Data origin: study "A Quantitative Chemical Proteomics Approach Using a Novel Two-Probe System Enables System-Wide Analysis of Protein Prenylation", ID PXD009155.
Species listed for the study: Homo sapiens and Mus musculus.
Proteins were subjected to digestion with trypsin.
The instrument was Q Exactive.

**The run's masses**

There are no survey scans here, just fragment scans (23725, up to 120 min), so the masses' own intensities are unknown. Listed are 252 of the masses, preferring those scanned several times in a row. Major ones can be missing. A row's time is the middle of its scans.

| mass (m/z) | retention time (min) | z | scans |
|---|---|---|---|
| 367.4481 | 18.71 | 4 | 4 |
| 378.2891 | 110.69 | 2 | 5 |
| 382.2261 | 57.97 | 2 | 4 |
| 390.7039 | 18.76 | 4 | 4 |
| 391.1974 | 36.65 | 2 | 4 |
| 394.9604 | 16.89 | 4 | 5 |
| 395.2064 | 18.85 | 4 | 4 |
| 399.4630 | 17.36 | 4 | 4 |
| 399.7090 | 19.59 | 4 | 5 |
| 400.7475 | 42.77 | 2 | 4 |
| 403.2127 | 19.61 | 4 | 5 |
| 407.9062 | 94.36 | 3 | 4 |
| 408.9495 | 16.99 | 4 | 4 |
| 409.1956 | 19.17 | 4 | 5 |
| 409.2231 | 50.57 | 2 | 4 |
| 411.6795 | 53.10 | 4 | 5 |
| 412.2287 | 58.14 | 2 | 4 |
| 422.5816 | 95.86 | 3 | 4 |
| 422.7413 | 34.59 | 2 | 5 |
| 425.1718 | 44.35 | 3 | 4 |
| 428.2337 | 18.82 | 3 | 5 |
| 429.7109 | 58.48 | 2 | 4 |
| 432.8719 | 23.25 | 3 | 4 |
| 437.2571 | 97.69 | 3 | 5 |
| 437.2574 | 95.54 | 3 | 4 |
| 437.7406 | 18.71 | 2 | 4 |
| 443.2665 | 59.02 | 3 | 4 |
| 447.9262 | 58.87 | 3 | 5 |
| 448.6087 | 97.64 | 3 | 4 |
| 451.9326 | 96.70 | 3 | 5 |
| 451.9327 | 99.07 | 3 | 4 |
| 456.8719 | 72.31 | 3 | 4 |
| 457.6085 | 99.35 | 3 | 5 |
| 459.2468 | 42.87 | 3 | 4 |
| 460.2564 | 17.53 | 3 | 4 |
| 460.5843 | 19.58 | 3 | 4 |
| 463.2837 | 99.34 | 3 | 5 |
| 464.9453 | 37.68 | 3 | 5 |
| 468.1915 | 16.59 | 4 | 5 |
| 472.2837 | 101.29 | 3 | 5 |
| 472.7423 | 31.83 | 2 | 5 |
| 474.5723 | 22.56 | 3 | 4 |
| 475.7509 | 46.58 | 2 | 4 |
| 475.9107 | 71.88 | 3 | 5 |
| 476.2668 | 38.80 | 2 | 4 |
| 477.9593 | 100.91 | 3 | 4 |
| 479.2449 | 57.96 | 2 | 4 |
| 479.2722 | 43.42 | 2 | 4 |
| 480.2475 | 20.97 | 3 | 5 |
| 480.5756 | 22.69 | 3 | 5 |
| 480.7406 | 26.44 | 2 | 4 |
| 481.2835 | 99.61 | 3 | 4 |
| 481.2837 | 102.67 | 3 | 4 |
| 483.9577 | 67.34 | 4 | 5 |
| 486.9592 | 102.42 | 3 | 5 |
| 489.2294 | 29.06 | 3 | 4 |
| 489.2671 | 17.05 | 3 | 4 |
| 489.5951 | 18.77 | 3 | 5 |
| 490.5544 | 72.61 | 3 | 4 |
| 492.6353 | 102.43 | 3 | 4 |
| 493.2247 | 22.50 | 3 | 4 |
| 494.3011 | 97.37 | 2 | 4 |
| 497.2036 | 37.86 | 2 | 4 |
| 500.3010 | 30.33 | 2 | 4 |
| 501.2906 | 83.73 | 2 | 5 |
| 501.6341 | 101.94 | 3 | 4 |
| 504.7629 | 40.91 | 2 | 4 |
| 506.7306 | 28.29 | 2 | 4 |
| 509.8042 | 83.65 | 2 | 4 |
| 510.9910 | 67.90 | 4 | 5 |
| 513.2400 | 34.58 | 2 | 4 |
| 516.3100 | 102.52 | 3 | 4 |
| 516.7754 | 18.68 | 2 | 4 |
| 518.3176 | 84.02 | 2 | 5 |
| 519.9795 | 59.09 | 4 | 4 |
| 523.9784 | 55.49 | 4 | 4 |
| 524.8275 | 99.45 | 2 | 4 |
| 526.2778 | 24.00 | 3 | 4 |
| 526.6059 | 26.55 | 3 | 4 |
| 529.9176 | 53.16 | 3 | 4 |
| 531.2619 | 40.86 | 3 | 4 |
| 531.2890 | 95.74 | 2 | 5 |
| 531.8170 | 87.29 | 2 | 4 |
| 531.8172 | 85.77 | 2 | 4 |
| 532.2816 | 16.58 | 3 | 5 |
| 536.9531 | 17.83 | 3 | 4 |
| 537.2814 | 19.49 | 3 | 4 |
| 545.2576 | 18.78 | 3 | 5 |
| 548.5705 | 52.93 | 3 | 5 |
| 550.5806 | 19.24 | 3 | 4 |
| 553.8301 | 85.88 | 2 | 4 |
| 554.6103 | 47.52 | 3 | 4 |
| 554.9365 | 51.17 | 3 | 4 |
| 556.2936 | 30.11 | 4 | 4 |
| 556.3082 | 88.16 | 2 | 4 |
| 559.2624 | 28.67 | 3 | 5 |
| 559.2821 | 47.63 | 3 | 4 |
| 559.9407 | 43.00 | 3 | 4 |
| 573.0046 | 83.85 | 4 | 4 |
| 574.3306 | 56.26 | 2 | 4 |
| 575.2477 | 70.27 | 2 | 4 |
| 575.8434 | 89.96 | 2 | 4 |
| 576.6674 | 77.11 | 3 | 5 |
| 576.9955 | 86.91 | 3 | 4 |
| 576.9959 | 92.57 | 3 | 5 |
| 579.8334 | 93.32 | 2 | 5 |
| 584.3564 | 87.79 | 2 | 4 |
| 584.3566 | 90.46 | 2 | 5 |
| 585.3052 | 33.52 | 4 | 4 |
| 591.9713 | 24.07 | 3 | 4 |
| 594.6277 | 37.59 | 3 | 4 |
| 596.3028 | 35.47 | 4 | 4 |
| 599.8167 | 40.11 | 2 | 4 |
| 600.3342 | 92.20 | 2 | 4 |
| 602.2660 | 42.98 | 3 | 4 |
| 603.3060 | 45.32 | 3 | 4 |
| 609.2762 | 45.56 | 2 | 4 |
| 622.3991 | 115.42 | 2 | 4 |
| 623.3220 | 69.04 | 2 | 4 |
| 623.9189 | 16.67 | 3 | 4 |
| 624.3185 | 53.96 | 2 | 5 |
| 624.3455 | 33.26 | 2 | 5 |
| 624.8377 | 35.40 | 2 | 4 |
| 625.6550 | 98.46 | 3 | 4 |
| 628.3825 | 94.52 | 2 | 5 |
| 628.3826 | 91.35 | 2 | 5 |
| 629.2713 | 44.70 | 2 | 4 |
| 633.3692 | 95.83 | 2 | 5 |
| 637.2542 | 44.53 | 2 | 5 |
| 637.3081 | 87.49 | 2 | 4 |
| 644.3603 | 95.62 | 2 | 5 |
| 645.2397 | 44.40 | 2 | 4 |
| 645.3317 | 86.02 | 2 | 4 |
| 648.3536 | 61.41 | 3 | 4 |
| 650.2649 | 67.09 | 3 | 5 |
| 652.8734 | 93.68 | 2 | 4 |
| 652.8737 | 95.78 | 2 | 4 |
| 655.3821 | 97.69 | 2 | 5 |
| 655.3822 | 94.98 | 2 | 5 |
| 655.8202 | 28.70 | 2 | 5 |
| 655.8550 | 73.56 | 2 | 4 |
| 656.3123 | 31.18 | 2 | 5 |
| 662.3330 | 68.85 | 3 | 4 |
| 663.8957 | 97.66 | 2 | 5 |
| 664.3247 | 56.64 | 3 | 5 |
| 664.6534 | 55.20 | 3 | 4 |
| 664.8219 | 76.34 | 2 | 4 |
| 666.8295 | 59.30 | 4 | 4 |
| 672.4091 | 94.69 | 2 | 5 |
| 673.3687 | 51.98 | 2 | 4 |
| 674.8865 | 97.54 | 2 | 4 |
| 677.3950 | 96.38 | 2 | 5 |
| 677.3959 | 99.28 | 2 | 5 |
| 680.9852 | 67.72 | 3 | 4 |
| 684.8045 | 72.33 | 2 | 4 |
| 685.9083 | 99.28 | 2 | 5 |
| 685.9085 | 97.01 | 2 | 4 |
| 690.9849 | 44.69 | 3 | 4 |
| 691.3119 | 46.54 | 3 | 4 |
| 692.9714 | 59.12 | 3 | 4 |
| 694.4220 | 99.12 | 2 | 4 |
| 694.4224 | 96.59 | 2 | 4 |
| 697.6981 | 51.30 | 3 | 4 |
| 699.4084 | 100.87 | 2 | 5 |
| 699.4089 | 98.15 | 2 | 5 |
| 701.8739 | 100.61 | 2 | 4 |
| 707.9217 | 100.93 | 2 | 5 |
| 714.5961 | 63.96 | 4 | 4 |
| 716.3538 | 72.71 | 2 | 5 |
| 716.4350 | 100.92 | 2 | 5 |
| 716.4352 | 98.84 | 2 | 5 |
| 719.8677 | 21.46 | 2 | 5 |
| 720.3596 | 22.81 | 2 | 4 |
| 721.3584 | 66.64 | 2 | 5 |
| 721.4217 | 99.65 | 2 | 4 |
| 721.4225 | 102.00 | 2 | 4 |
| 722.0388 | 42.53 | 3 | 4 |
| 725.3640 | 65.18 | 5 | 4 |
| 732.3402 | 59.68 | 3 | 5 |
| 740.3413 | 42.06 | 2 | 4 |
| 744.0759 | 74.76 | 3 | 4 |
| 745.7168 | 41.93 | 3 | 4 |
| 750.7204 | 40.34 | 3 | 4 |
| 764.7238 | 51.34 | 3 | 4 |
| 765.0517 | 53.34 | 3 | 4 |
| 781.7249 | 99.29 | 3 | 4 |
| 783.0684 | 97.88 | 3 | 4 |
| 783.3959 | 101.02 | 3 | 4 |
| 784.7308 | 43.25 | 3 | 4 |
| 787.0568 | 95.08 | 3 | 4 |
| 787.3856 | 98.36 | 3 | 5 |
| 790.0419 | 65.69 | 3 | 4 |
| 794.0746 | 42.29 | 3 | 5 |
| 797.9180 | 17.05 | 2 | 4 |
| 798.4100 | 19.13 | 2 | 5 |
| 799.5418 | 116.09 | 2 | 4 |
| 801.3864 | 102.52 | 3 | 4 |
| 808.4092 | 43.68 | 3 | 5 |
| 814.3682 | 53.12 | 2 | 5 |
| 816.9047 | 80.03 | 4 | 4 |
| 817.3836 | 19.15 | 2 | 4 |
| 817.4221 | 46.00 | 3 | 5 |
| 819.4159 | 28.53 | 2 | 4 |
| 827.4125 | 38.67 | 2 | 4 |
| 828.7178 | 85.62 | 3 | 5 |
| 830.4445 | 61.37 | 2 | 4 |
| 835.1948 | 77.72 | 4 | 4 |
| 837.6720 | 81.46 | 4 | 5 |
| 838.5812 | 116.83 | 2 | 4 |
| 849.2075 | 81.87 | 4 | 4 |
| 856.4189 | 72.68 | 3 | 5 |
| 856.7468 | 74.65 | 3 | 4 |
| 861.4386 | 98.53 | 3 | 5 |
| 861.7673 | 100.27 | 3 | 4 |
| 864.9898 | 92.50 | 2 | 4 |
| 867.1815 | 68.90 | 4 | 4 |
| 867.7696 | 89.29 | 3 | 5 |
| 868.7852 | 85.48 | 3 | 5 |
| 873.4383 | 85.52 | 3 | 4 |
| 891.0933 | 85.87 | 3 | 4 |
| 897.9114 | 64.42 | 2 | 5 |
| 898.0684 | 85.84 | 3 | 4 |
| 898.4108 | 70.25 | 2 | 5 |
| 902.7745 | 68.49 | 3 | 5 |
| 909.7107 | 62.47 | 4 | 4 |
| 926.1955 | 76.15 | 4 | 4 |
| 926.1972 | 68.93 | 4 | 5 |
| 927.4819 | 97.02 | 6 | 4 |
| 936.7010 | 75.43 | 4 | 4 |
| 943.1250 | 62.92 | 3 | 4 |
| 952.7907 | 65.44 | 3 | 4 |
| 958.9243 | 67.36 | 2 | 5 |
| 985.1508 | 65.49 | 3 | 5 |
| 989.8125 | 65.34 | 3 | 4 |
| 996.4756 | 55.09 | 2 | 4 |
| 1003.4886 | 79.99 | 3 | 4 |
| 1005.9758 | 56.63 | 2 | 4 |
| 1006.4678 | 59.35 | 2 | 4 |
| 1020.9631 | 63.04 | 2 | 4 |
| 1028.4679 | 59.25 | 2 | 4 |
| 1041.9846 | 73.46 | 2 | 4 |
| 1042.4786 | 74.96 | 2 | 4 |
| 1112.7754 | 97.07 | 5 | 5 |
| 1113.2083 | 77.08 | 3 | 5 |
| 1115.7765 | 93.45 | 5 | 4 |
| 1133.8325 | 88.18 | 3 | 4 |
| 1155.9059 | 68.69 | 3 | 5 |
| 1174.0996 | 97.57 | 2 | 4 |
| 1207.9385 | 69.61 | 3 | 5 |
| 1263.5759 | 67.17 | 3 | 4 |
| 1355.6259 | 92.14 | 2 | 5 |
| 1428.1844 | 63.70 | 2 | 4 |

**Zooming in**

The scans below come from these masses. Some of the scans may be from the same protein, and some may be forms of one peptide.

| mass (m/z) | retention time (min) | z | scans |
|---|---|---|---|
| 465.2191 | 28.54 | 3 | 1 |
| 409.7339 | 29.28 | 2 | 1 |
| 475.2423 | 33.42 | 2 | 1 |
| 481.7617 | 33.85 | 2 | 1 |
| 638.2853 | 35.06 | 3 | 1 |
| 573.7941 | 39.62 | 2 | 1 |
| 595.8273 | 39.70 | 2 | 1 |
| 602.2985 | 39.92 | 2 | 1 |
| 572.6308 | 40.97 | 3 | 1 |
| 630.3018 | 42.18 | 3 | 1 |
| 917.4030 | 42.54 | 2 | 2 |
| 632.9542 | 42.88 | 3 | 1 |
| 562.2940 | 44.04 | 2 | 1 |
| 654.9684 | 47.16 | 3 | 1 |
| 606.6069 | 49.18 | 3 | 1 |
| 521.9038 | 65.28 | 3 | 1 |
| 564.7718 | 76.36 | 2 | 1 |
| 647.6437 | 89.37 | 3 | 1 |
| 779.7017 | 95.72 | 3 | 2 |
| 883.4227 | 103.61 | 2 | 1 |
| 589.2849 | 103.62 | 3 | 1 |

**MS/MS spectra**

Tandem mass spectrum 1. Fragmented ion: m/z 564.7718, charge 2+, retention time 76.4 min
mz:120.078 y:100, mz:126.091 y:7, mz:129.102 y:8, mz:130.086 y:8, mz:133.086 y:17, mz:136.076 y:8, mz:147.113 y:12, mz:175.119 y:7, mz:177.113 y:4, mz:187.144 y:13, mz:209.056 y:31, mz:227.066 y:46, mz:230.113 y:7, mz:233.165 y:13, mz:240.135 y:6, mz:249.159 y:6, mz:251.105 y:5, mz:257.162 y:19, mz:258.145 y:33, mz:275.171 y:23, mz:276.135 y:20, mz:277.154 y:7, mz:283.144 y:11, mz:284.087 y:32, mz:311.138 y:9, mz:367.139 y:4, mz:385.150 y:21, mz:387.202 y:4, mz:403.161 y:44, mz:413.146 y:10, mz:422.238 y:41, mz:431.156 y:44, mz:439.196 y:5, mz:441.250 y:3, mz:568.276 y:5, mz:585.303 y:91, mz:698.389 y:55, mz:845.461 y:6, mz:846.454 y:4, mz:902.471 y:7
Peptide call: EN[Ammonia-loss]GFIYFQK, leaning
Fragment annotation: 585.303: y4 | 698.389: y5 | 227.066: b2 | 403.161: a4 | 431.156: b4 | 422.238: y3 | 258.145: y2-NH3 | 284.087: b3 | 209.056: b2-H2O | 275.171: y2 | 276.135: internal FQ | 257.162: y2-H2O | 147.113: y1 | 283.144: internal YF-CO | 413.146: b4-H2O | 311.138: internal YF | 136.076: Imm-Y | 129.102: y1-H2O | 130.086: y1-NH3 | 902.471: y7 | 277.154: internal IY | 845.461: y6 | 249.159: internal IY-CO | 568.276: y4-NH3 | 439.196: internal YFQ

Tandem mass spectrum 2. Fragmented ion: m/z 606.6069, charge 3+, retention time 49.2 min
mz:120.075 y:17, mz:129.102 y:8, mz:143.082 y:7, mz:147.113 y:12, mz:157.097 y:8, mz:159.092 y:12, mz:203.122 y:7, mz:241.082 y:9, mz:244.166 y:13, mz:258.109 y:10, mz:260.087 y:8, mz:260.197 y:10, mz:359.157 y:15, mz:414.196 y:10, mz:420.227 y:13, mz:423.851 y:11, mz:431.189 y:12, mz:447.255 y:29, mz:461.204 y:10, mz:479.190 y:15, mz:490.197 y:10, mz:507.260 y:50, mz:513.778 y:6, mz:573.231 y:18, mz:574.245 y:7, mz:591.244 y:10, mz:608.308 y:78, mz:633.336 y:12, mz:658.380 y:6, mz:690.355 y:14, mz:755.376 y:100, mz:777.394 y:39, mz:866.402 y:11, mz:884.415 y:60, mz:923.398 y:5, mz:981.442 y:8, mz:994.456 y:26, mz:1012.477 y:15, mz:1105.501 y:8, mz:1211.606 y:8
Peptide call: VGSDMTSQQEFTSC[Carbamidomethyl]LK, confident
Fragment annotation: 755.376: y6 | 608.308: y5 | 884.415: y7 | 507.260: y4 | 573.231: b6-H2O | 359.157: b4 | 1012.477: y8 | 420.227: y3 | 147.113: y1 | 866.402: y7-H2O | 490.197: b5 | 591.244: b6 | 258.109: internal QE | 260.197: y2 | 260.087: internal GSD | 129.102: a2 | 157.097: b2

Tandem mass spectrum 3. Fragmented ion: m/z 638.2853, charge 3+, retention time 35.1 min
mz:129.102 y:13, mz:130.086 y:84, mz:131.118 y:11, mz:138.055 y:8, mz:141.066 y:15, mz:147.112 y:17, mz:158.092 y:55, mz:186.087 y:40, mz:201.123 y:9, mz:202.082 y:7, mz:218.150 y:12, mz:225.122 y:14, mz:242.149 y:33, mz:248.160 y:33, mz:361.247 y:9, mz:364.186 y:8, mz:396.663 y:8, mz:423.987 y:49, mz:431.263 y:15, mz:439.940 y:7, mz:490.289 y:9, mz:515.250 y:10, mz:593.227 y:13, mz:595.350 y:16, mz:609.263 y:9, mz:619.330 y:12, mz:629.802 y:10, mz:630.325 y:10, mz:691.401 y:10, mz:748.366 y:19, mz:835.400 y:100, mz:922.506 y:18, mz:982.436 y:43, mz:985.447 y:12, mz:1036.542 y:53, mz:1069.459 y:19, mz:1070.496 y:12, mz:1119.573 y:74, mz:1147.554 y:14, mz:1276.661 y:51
Peptide call: NATDLQNSSM[Oxidation]SEEELTK, confident
Fragment annotation: 835.400: y7 | 130.086: y1-NH3 | 158.092: a2 | 982.436: y8 | 186.087: b2 | 242.149: internal LQ | 248.160: y2 | 748.366: y6 | 1069.459: y9 | 147.112: y1 | 129.102: y1-H2O | 619.330: y5 | 515.250: b5 | 490.289: y4 | 361.247: y3 | 202.082: internal NS

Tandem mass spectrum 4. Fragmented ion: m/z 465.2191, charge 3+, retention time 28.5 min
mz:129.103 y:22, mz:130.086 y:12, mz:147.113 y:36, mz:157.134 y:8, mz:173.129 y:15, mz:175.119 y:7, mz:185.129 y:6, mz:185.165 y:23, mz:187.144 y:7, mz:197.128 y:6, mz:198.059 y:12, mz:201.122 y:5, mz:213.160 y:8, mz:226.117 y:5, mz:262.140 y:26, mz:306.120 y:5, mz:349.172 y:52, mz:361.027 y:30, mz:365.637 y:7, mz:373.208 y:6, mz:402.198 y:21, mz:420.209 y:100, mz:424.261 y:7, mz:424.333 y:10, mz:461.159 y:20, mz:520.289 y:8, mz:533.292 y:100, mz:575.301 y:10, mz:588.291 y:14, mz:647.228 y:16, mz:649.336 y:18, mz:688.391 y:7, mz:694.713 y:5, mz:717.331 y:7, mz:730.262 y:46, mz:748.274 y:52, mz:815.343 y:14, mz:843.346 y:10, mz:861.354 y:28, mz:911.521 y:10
Peptide call: C[Carbamidomethyl]YHGETLLASDK, confident
Fragment annotation: 420.209: y4 | 533.292: y5 | 748.274: b6 | 349.172: y3 | 730.262: b6-H2O | 147.113: y1 | 861.354: b7 | 262.140: y2 | 129.103: y1-H2O | 402.198: y4-H2O | 461.159: b3 | 647.228: b5 | 130.086: y1-NH3 | 843.346: b7-H2O | 157.134: internal LA-CO | 365.637: b6-H2O^2 | 185.129: internal LA

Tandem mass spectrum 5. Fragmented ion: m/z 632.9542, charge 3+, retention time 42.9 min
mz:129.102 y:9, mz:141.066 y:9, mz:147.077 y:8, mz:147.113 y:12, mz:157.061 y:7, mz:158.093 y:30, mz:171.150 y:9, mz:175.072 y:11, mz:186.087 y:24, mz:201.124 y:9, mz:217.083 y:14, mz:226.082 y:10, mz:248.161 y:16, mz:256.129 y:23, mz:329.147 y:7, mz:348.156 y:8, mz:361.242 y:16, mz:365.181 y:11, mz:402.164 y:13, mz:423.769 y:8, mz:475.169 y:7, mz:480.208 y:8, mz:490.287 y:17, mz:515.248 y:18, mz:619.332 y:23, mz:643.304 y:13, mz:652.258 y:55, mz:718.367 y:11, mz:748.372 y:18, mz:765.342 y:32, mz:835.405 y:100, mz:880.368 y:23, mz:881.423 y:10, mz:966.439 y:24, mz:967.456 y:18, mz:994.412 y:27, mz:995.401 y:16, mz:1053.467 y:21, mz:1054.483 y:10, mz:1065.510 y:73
Relative to scan 3, this peptide measures about 15.99 Da lighter. The peaks in common include scan 3's b5, y1, y2, y3, y4, y5, y6 and y7. Shifted by that mass: scan 3's y8 to 966.439, y9 to 1053.467.
Peptide call: NATDLQNSSMSEEELTK, confident
Fragment annotation: 835.405: y7 | 158.093: a2 | 966.439: y8 | 186.087: b2 | 619.332: y5 | 1053.467: y9 | 515.248: b5 | 748.372: y6 | 490.287: y4 | 248.161: y2 | 361.242: y3 | 217.083: internal TD | 402.164: b4 | 643.304: b6 | 147.113: y1 | 175.072: internal SS | 129.102: y1-H2O | 147.077: internal SS-CO | 157.061: internal SS-H2O | 475.169: internal SEEE

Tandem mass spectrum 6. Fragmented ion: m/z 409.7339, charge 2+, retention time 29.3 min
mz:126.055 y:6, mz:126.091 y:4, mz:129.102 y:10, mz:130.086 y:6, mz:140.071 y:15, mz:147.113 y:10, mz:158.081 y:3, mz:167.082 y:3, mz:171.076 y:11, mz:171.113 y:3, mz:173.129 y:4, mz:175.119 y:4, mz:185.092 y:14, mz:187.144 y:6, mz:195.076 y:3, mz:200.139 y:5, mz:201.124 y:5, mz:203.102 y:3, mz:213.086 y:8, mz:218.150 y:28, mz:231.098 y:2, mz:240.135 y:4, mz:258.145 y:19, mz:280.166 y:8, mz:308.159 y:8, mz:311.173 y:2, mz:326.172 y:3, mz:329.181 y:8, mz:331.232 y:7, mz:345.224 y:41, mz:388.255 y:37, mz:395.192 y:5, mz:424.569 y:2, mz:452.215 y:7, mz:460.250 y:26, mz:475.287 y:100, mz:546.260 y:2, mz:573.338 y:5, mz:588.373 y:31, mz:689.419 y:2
Peptide call: ETLSGLAK, confident
Fragment annotation: 475.287: y5 | 388.255: y4 | 588.373: y6 | 218.150: y2 | 258.145: internal LSG | 147.113: y1 | 129.102: y1-H2O | 213.086: b2-H2O | 329.181: internal SGLA | 331.232: y3 | 130.086: y1-NH3 | 200.139: y2-H2O | 201.124: y2-NH3 | 240.135: internal LSG-H2O | 203.102: a2 | 326.172: b3-H2O | 171.113: internal GL | 231.098: b2 | 689.419: y7

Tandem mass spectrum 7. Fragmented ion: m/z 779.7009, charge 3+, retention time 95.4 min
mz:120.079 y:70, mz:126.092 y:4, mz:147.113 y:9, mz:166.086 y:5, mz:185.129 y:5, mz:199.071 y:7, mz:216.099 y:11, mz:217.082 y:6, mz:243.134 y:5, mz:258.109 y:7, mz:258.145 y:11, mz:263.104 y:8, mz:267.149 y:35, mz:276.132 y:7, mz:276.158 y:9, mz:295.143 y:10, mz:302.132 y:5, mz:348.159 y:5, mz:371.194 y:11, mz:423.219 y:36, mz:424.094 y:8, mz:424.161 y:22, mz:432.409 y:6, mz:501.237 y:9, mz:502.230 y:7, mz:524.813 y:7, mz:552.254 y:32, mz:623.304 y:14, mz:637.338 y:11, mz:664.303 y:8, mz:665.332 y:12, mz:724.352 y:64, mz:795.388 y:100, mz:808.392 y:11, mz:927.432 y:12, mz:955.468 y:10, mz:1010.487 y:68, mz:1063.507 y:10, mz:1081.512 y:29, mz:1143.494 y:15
Peptide call: FFQELFDSELASQATAEFEK, confident
Fragment annotation: 795.388: y7 | 120.079: Imm-F | 1010.487: y9 | 724.352: y6 | 423.219: y3 | 267.149: a2 | 552.254: b4 | 1081.512: y10 | 1143.494: b9 | 623.304: y5 | 665.332: b5 | 927.432: b7 | 216.099: internal SQ | 371.194: internal QEL | 637.338: a5 | 258.145: y2-H2O | 295.143: b2 | 1063.507: y10-H2O | 276.158: y2 | 147.113: y1 | 263.104: internal FD | 258.109: internal QE | 199.071: internal SE-H2O | 276.132: internal FQ | 217.082: internal SE | 243.134: internal EL | 302.132: internal TAE | 185.129: internal LA

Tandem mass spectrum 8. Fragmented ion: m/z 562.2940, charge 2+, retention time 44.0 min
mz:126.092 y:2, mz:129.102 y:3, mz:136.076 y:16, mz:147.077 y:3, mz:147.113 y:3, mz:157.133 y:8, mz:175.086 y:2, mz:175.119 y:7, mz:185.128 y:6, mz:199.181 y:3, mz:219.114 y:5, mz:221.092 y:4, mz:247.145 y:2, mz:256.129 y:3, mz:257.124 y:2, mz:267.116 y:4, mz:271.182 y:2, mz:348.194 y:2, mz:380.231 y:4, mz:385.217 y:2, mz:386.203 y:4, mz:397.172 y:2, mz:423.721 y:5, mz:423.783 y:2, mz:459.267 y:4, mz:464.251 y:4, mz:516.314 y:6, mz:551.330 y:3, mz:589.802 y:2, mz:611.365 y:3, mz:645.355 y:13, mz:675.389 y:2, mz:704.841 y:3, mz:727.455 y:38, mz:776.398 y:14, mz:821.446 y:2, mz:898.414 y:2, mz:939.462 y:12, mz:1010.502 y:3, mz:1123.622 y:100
Peptide call: LAYMELQQK, confident
Fragment annotation: 136.076: Imm-Y | 776.398: y6 | 645.355: y5 | 939.462: y7 | 157.133: a2 | 185.128: b2 | 516.314: y4 | 386.203: y3-NH3 | 1010.502: y8 | 147.113: y1 | 129.102: y1-H2O | 385.217: y3-H2O | 348.194: b3

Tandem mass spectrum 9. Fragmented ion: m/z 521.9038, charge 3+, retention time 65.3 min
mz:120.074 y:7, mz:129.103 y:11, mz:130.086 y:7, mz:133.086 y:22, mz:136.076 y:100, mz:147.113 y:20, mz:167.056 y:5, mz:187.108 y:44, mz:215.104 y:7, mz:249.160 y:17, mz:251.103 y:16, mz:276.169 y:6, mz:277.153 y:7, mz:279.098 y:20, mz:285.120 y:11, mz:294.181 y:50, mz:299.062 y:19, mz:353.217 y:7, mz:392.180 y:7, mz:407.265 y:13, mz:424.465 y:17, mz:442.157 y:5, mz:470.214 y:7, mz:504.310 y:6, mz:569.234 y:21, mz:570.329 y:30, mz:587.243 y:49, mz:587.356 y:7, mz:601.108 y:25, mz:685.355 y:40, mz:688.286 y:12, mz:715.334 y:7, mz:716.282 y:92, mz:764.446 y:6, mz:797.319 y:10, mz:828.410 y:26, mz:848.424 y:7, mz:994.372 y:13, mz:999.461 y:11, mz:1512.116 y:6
Peptide call: [Acetyl]-GTRDDEYDYLFK, confident
Fragment annotation: 136.076: Imm-Y | 716.282: b6 | 294.181: y2 | 587.243: b5 | 685.355: y5 | 570.329: y4 | 569.234: b5-H2O | 279.098: internal YD | 147.113: y1 | 251.103: internal YD-CO | 994.372: b8 | 407.265: y3 | 688.286: a6 | 129.103: y1-H2O | 285.120: b5-H2O^2 | 392.180: internal DYL | 130.086: y1-NH3 | 848.424: y6 | 277.153: y2-NH3 | 276.169: y2-H2O

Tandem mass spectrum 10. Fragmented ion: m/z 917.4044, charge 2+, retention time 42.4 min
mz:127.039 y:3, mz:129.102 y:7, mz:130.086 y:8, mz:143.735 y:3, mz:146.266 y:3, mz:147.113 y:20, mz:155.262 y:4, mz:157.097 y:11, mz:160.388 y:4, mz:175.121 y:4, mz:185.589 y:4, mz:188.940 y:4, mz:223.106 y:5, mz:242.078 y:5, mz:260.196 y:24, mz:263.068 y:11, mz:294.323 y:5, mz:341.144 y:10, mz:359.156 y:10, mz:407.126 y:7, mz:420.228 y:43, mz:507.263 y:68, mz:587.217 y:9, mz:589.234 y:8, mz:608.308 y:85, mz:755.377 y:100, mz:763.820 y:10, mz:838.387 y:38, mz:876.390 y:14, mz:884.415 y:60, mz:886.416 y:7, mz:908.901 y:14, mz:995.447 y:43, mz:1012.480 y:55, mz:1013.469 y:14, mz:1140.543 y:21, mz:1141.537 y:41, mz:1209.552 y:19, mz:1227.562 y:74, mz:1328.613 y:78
Compared with scan 2, this peptide measures about 16.00 Da heavier. Shared peaks include that scan's y1, y2, y3, y4, y5, y6, y7 and y8.
Peptide call: VGSDM[Oxidation]TSQQEFTSC[Carbamidomethyl]LK, confident
Fragment annotation: 755.377: y6 | 608.308: y5 | 1328.613: y11 | 1227.562: y10 | 507.263: y4 | 884.415: y7 | 1012.480: y8 | 995.447: y8-NH3 | 420.228: y3 | 260.196: y2 | 1140.543: y9 | 147.113: y1 | 1209.552: y10-H2O | 908.901: p-NH3^2 | 263.068: internal DM[Oxidation] | 157.097: b2 | 341.144: b4-H2O | 359.156: b4 | 589.234: b6-H2O | 130.086: y1-NH3 | 129.102: a2 | 407.126: internal GSDM[Oxidation]

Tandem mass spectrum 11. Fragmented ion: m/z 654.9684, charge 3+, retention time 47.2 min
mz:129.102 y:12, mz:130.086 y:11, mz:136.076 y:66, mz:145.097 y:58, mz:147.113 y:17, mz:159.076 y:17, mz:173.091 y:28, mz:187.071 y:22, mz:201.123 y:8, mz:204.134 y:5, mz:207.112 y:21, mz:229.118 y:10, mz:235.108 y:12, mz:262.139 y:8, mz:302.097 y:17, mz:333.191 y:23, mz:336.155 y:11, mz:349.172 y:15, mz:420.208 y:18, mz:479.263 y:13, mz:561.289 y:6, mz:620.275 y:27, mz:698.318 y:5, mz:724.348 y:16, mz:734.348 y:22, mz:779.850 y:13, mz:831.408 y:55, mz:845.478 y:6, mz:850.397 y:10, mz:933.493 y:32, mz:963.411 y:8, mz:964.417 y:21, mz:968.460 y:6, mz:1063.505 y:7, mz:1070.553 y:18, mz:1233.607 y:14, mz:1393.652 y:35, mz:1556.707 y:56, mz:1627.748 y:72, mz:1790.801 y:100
Against scan 4, the neutral mass is about 569.25 Da heavier. The peaks in common include scan 4's y1, y2, y3 and y4.
Peptide call: TAYAYC[Carbamidomethyl]YHGETLLASDK, confident
Fragment annotation: 1790.801: y15 | 1627.748: y14 | 136.076: Imm-Y | 145.097: a2 | 1556.707: y13 | 1393.652: y12 | 933.493: y9 | 173.091: b2 | 187.071: internal GE | 207.112: internal AY-CO | 420.208: y4 | 1070.553: y10 | 147.113: y1 | 159.076: internal AS | 349.172: y3 | 1233.607: y11 | 235.108: internal AY | 129.102: y1-H2O | 336.155: b3 | 130.086: y1-NH3 | 262.139: y2

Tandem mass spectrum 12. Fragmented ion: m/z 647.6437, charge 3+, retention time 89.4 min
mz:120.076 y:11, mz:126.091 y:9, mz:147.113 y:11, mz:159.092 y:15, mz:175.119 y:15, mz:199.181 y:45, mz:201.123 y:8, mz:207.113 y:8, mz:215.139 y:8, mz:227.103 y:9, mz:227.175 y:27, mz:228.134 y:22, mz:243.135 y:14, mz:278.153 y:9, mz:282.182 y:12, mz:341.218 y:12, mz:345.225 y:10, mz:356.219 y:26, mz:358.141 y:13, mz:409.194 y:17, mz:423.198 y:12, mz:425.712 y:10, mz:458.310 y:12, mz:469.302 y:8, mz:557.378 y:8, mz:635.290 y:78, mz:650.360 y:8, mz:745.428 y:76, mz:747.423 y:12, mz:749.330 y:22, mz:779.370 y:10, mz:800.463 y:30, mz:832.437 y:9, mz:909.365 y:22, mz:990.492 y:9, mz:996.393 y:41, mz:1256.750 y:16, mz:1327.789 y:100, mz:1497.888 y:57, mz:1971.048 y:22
Peptide call: LLELFTDLSC[Carbamidomethyl]NPEMMK, confident
Fragment annotation: 635.290: y5 | 199.181: a2 | 996.393: y8 | 227.175: b2 | 356.219: b3 | 909.365: y7 | 749.330: y6 | 409.194: y3 | 358.141: internal PEM | 147.113: y1 | 278.153: y2 | 469.302: b4

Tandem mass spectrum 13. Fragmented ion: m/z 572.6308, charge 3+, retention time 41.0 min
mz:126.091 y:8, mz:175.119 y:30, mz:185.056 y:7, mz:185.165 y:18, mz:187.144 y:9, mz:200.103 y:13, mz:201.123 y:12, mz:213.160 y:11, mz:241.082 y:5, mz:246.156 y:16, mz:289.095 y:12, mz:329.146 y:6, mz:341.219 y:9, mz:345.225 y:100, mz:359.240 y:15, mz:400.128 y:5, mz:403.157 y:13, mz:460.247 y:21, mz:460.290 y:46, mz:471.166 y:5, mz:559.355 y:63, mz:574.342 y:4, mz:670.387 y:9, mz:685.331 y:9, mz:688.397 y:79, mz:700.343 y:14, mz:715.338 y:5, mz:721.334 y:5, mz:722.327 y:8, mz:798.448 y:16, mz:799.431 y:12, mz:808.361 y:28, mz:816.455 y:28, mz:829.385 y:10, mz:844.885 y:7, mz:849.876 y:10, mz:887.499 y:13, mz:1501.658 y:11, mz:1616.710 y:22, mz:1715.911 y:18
Peptide call: VIQC[Carbamidomethyl]QAEAQEVTIAR, confident
Fragment annotation: 688.397: y6 | 559.355: y5 | 460.290: y4 | 175.119: y1 | 816.455: y7 | 185.165: a2 | 246.156: y2 | 798.448: y7-H2O | 359.240: y3 | 700.343: b6 | 200.103: internal QA | 887.499: y8 | 289.095: internal QC[Carbamidomethyl] | 201.123: internal VT | 799.431: y7-NH3 | 213.160: b2 | 829.385: b7 | 670.387: y6-H2O | 341.219: b3 | 329.146: internal QAE

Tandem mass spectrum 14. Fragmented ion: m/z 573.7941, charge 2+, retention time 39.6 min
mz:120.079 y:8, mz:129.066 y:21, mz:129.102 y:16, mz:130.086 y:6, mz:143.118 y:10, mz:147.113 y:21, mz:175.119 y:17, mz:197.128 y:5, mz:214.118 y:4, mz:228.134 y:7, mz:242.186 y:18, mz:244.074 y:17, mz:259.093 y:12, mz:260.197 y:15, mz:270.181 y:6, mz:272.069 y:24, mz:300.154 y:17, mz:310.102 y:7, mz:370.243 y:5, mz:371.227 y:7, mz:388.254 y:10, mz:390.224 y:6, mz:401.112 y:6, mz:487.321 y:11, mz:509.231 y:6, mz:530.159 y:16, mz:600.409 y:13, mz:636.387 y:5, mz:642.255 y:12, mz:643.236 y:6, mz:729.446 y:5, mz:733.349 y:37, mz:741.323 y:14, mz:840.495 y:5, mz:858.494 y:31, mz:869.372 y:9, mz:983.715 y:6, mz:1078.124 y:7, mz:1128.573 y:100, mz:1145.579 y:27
Peptide call: QC[Carbamidomethyl]EELVQIK, confident
Fragment annotation: 858.494: y7 | 272.069: b2-NH3 | 147.113: y1 | 242.186: y2-H2O | 530.159: b4-NH3 | 129.102: y1-H2O | 260.197: y2 | 741.323: b6-H2O | 600.409: y5 | 642.255: b5-H2O | 487.321: y4 | 388.254: y3 | 869.372: b7-H2O | 371.227: y3-NH3 | 401.112: b3-NH3 | 643.236: b5-NH3 | 130.086: y1-NH3 | 729.446: y6 | 370.243: y3-H2O

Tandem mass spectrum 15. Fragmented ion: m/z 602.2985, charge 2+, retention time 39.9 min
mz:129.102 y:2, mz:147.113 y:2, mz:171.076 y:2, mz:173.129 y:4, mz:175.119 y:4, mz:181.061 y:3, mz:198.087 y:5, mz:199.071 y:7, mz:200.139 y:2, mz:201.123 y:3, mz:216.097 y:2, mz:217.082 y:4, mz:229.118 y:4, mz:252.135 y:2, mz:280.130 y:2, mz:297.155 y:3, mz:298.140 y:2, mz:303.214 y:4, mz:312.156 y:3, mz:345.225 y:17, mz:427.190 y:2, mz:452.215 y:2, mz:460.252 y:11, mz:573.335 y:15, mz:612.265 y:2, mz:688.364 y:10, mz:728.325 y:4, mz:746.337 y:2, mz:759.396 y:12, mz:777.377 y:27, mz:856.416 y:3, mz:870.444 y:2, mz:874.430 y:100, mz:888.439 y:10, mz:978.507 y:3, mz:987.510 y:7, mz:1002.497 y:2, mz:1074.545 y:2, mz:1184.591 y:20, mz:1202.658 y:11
Peptide call: ESLPPEQFEK, confident
Fragment annotation: 874.430: y7 | 777.377: y6 | 199.071: b2-H2O | 987.510: y8 | 728.325: internal PPEQFE | 217.082: b2 | 173.129: internal SL-CO | 201.123: internal SL | 312.156: b3-H2O | 856.416: y7-H2O | 147.113: y1 | 1074.545: y9 | 452.215: internal PPEQ | 129.102: y1-H2O

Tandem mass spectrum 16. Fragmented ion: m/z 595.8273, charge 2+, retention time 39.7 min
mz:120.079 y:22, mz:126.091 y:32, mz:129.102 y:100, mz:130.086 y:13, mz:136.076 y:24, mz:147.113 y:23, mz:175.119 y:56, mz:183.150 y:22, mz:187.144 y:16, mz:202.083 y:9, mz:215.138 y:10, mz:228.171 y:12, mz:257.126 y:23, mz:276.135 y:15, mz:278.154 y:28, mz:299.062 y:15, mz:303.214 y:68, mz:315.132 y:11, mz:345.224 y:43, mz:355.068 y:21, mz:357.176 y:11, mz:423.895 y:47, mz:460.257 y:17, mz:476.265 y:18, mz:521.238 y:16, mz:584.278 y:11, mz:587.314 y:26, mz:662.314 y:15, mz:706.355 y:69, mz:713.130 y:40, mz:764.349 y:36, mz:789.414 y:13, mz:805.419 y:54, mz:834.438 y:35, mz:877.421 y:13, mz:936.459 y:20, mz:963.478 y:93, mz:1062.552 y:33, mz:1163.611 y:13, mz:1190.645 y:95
Peptide call: KVESLLNEMK, confident
Fragment annotation: 129.102: y1-H2O | 1190.645: p | 963.478: y8 | 834.438: y7 | 1062.552: y9 | 278.154: y2 | 587.314: p-NH3^2 | 147.113: y1 | 521.238: y4 | 130.086: y1-NH3 | 228.171: b2 | 357.176: internal LNE

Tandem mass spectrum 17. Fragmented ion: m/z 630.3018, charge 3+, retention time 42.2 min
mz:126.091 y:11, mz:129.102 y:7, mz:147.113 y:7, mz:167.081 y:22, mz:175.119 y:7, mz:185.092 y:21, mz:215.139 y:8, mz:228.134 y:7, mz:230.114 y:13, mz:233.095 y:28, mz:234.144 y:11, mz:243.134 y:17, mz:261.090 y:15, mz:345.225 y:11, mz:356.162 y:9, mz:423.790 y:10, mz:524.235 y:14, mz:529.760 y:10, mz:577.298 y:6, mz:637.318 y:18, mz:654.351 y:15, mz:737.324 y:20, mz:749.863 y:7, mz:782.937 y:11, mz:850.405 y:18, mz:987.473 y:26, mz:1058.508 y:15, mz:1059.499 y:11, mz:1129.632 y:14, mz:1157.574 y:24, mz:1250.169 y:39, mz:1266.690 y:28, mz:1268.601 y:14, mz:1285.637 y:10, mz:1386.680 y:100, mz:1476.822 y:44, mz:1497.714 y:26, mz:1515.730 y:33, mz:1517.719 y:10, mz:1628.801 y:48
Peptide call: EMLETQVAHLC[Carbamidomethyl]SQQSK, confident
Fragment annotation: 1386.680: y12 | 1628.801: y14 | 1515.730: y13 | 233.095: a2 | 987.473: y8 | 1497.714: y13-H2O | 1157.574: y10 | 737.324: y6 | 850.405: y7 | 243.134: internal LE | 1058.508: y9 | 261.090: b2 | 1268.601: y11-NH3 | 230.114: internal TQ | 234.144: y2 | 1285.637: y11 | 529.760: y9^2 | 356.162: b3-H2O | 215.139: internal LE-CO | 228.134: internal QV | 147.113: y1 | 749.863: y13-NH3^2 | 129.102: y1-H2O | 577.298: y5

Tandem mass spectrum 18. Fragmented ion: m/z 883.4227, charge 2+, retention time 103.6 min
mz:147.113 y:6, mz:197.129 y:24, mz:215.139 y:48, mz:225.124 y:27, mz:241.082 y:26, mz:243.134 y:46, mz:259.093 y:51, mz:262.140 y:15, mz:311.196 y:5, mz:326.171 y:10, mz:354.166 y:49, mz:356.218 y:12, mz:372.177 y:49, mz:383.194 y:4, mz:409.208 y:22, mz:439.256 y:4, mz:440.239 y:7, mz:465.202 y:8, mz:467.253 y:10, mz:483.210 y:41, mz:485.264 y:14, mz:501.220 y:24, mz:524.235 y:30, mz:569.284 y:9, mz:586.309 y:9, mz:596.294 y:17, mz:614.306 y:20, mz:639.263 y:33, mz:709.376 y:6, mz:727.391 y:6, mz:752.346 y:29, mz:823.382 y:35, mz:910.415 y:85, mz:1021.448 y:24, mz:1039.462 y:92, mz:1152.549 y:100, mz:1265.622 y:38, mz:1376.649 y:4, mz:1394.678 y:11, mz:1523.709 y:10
Peptide call: ELEELLESALDDFDK, confident
Fragment annotation: 1152.549: y10 | 1039.462: y9 | 910.415: y8 | 259.093: internal EE | 354.166: b3-H2O | 372.177: b3 | 215.139: a2 | 243.134: b2 | 483.210: b4-H2O | 1265.622: y11 | 823.382: y7 | 639.263: y5 | 524.235: y4 | 752.346: y6 | 225.124: b2-H2O | 241.082: internal EE-H2O | 1021.448: y9-H2O | 501.220: b4 | 409.208: y3 | 614.306: b5 | 596.294: b5-H2O | 262.140: y2 | 485.264: internal LEEL | 356.218: internal ELL | 1394.678: y12 | 1523.709: y13 | 586.309: a5 | 727.391: b6 | 709.376: b6-H2O | 147.113: y1 | 1376.649: y12-H2O

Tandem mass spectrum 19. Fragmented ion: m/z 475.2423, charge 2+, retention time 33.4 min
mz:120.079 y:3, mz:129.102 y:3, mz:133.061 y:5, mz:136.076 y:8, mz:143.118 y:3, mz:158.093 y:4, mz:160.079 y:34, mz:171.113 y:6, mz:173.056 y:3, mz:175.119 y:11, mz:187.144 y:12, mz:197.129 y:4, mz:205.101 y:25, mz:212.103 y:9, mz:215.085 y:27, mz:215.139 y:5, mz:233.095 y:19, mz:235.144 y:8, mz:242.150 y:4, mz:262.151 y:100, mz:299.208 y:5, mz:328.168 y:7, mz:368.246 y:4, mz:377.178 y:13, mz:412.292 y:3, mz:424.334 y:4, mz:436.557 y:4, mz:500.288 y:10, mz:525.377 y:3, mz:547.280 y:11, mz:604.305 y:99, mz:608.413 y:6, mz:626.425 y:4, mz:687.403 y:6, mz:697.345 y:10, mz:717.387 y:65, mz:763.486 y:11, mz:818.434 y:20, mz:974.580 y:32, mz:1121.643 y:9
Peptide call: MTLDNISR, confident
Fragment annotation: 262.151: y2 | 604.305: y5 | 717.387: y6 | 215.085: b2-H2O | 205.101: a2 | 818.434: y7 | 233.095: b2 | 187.144: internal TL-CO | 175.119: y1 | 328.168: b3-H2O | 215.139: internal TL | 158.093: y1-NH3 | 197.129: internal TL-H2O

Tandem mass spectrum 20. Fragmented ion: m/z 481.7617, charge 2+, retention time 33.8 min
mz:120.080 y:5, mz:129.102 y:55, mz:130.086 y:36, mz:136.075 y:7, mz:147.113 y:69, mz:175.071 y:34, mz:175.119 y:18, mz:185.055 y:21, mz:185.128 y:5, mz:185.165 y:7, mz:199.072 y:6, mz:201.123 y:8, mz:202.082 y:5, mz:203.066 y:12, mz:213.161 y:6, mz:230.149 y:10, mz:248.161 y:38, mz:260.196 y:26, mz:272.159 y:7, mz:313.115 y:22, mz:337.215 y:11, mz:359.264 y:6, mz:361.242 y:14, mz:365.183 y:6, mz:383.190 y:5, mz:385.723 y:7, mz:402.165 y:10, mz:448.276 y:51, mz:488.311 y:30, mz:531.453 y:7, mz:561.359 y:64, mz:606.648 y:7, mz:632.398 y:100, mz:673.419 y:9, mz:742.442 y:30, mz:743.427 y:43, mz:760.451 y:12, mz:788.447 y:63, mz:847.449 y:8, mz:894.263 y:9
Peptide call: DSQALSLTK, confident
Fragment annotation: 632.398: y6 | 147.113: y1 | 561.359: y5 | 129.102: y1-H2O | 448.276: y4 | 743.427: y7-NH3 | 248.161: y2 | 130.086: y1-NH3 | 175.071: a2 | 742.442: y7-H2O | 313.115: b3-H2O | 185.055: b2-H2O | 361.242: y3 | 760.451: y7 | 203.066: b2 | 402.165: b4 | 230.149: y2-H2O | 201.123: internal LS | 272.159: internal ALS | 185.128: internal AL

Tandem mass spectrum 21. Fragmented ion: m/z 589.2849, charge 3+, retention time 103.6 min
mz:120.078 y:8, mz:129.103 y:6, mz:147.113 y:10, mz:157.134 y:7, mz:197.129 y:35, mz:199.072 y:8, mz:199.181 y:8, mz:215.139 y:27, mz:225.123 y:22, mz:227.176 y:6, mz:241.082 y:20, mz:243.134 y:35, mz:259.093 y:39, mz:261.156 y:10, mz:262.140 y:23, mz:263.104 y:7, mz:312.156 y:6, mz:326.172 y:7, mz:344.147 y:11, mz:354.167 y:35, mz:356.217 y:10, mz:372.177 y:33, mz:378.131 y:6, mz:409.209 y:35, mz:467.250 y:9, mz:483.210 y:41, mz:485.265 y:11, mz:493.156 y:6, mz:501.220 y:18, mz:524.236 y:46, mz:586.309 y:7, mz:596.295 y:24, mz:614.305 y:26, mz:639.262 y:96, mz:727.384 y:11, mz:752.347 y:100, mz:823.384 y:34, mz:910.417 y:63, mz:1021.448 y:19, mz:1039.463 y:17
The same neutral mass as scan 18, in a different charge state and at about the same time. Recurring here: scan 18's y2, y3, y4, y5, y6, y7, y8 and y9.
Peptide call: ELEELLESALDDFDK, confident
Fragment annotation: 752.347: y6 | 639.262: y5 | 910.417: y8 | 524.236: y4 | 483.210: b4-H2O | 259.093: internal EE | 409.209: y3 | 243.134: b2 | 354.167: b3-H2O | 823.384: y7 | 372.177: b3 | 215.139: a2 | 614.305: b5 | 596.295: b5-H2O | 262.140: y2 | 225.123: b2-H2O | 241.082: internal EE-H2O | 1021.448: y9-H2O | 501.220: b4 | 1039.463: y9 | 727.384: b6 | 344.147: internal LDD | 485.265: internal LEEL | 147.113: y1 | 356.217: internal ELL | 199.181: internal LL-CO | 586.309: a5 | 263.104: internal DF | 129.103: y1-H2O | 227.176: internal LL | 493.156: internal DDFD | 378.131: internal DDF

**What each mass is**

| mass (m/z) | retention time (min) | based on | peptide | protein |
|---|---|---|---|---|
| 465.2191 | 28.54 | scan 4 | C[Carbamidomethyl]YHGETLLASDK | BROX |
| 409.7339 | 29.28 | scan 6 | ETLSGLAK | PEX19 |
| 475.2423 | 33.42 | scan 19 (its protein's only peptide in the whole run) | MTLDNISR | COQ7 (rests on one peptide) |
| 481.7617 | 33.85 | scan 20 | DSQALSLTK | CENPF |
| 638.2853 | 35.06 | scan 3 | NATDLQNSSM[Oxidation]SEEELTK | PEX19 |
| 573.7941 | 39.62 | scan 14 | QC[Carbamidomethyl]EELVQIK | CENPF |
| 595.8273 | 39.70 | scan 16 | KVESLLNEMK | CENPF |
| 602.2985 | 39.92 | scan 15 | ESLPPEQFEK | PEX19 |
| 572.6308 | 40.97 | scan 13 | VIQC[Carbamidomethyl]QAEAQEVTIAR | BROX |
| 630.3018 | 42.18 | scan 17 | EMLETQVAHLC[Carbamidomethyl]SQQSK | CENPF |
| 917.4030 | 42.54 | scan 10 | VGSDM[Oxidation]TSQQEFTSC[Carbamidomethyl]LK | PEX19 |
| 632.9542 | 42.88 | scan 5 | NATDLQNSSMSEEELTK | PEX19 |
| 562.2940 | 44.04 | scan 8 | LAYMELQQK | CENPF |
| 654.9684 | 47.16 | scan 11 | TAYAYC[Carbamidomethyl]YHGETLLASDK | BROX |
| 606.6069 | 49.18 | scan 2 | VGSDMTSQQEFTSC[Carbamidomethyl]LK | PEX19 |
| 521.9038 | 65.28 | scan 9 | [Acetyl]-GTRDDEYDYLFK | RAB11B (or a close relative) |
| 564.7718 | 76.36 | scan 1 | EN[Ammonia-loss]GFIYFQK (uncertain) | BROX, if the peptide is right |
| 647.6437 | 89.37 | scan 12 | LLELFTDLSC[Carbamidomethyl]NPEMMK | BROX |
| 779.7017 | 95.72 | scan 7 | FFQELFDSELASQATAEFEK | PEX19 |
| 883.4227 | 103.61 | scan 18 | ELEELLESALDDFDK | PEX19 |
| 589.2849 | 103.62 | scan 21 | ELEELLESALDDFDK | PEX19 |

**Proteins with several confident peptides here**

- Scans 2, 3, 5, 6, 7, 10, 15, 18 and 21: 6 peptides of Peroxisomal biogenesis factor 19 (PEX19, P40855). These scans cover residues 17-31, 70-89, 115-155 and 208-217 of its 299 residues.
- Scans 4, 11, 12 and 13: 4 peptides of BRO1 domain-containing protein BROX (BROX, Q5VW32). These scans cover residues 43-58, 184-198 and 250-266 of its 411 residues. Scan 1 may belong here too.
- Scans 8, 14, 16, 17 and 20: 5 peptides of Centromere protein F (CENPF, P49454). These scans cover residues 698-706, 852-860, 1796-1805, 2043-2051 and 2879-2894 of its 3114 residues.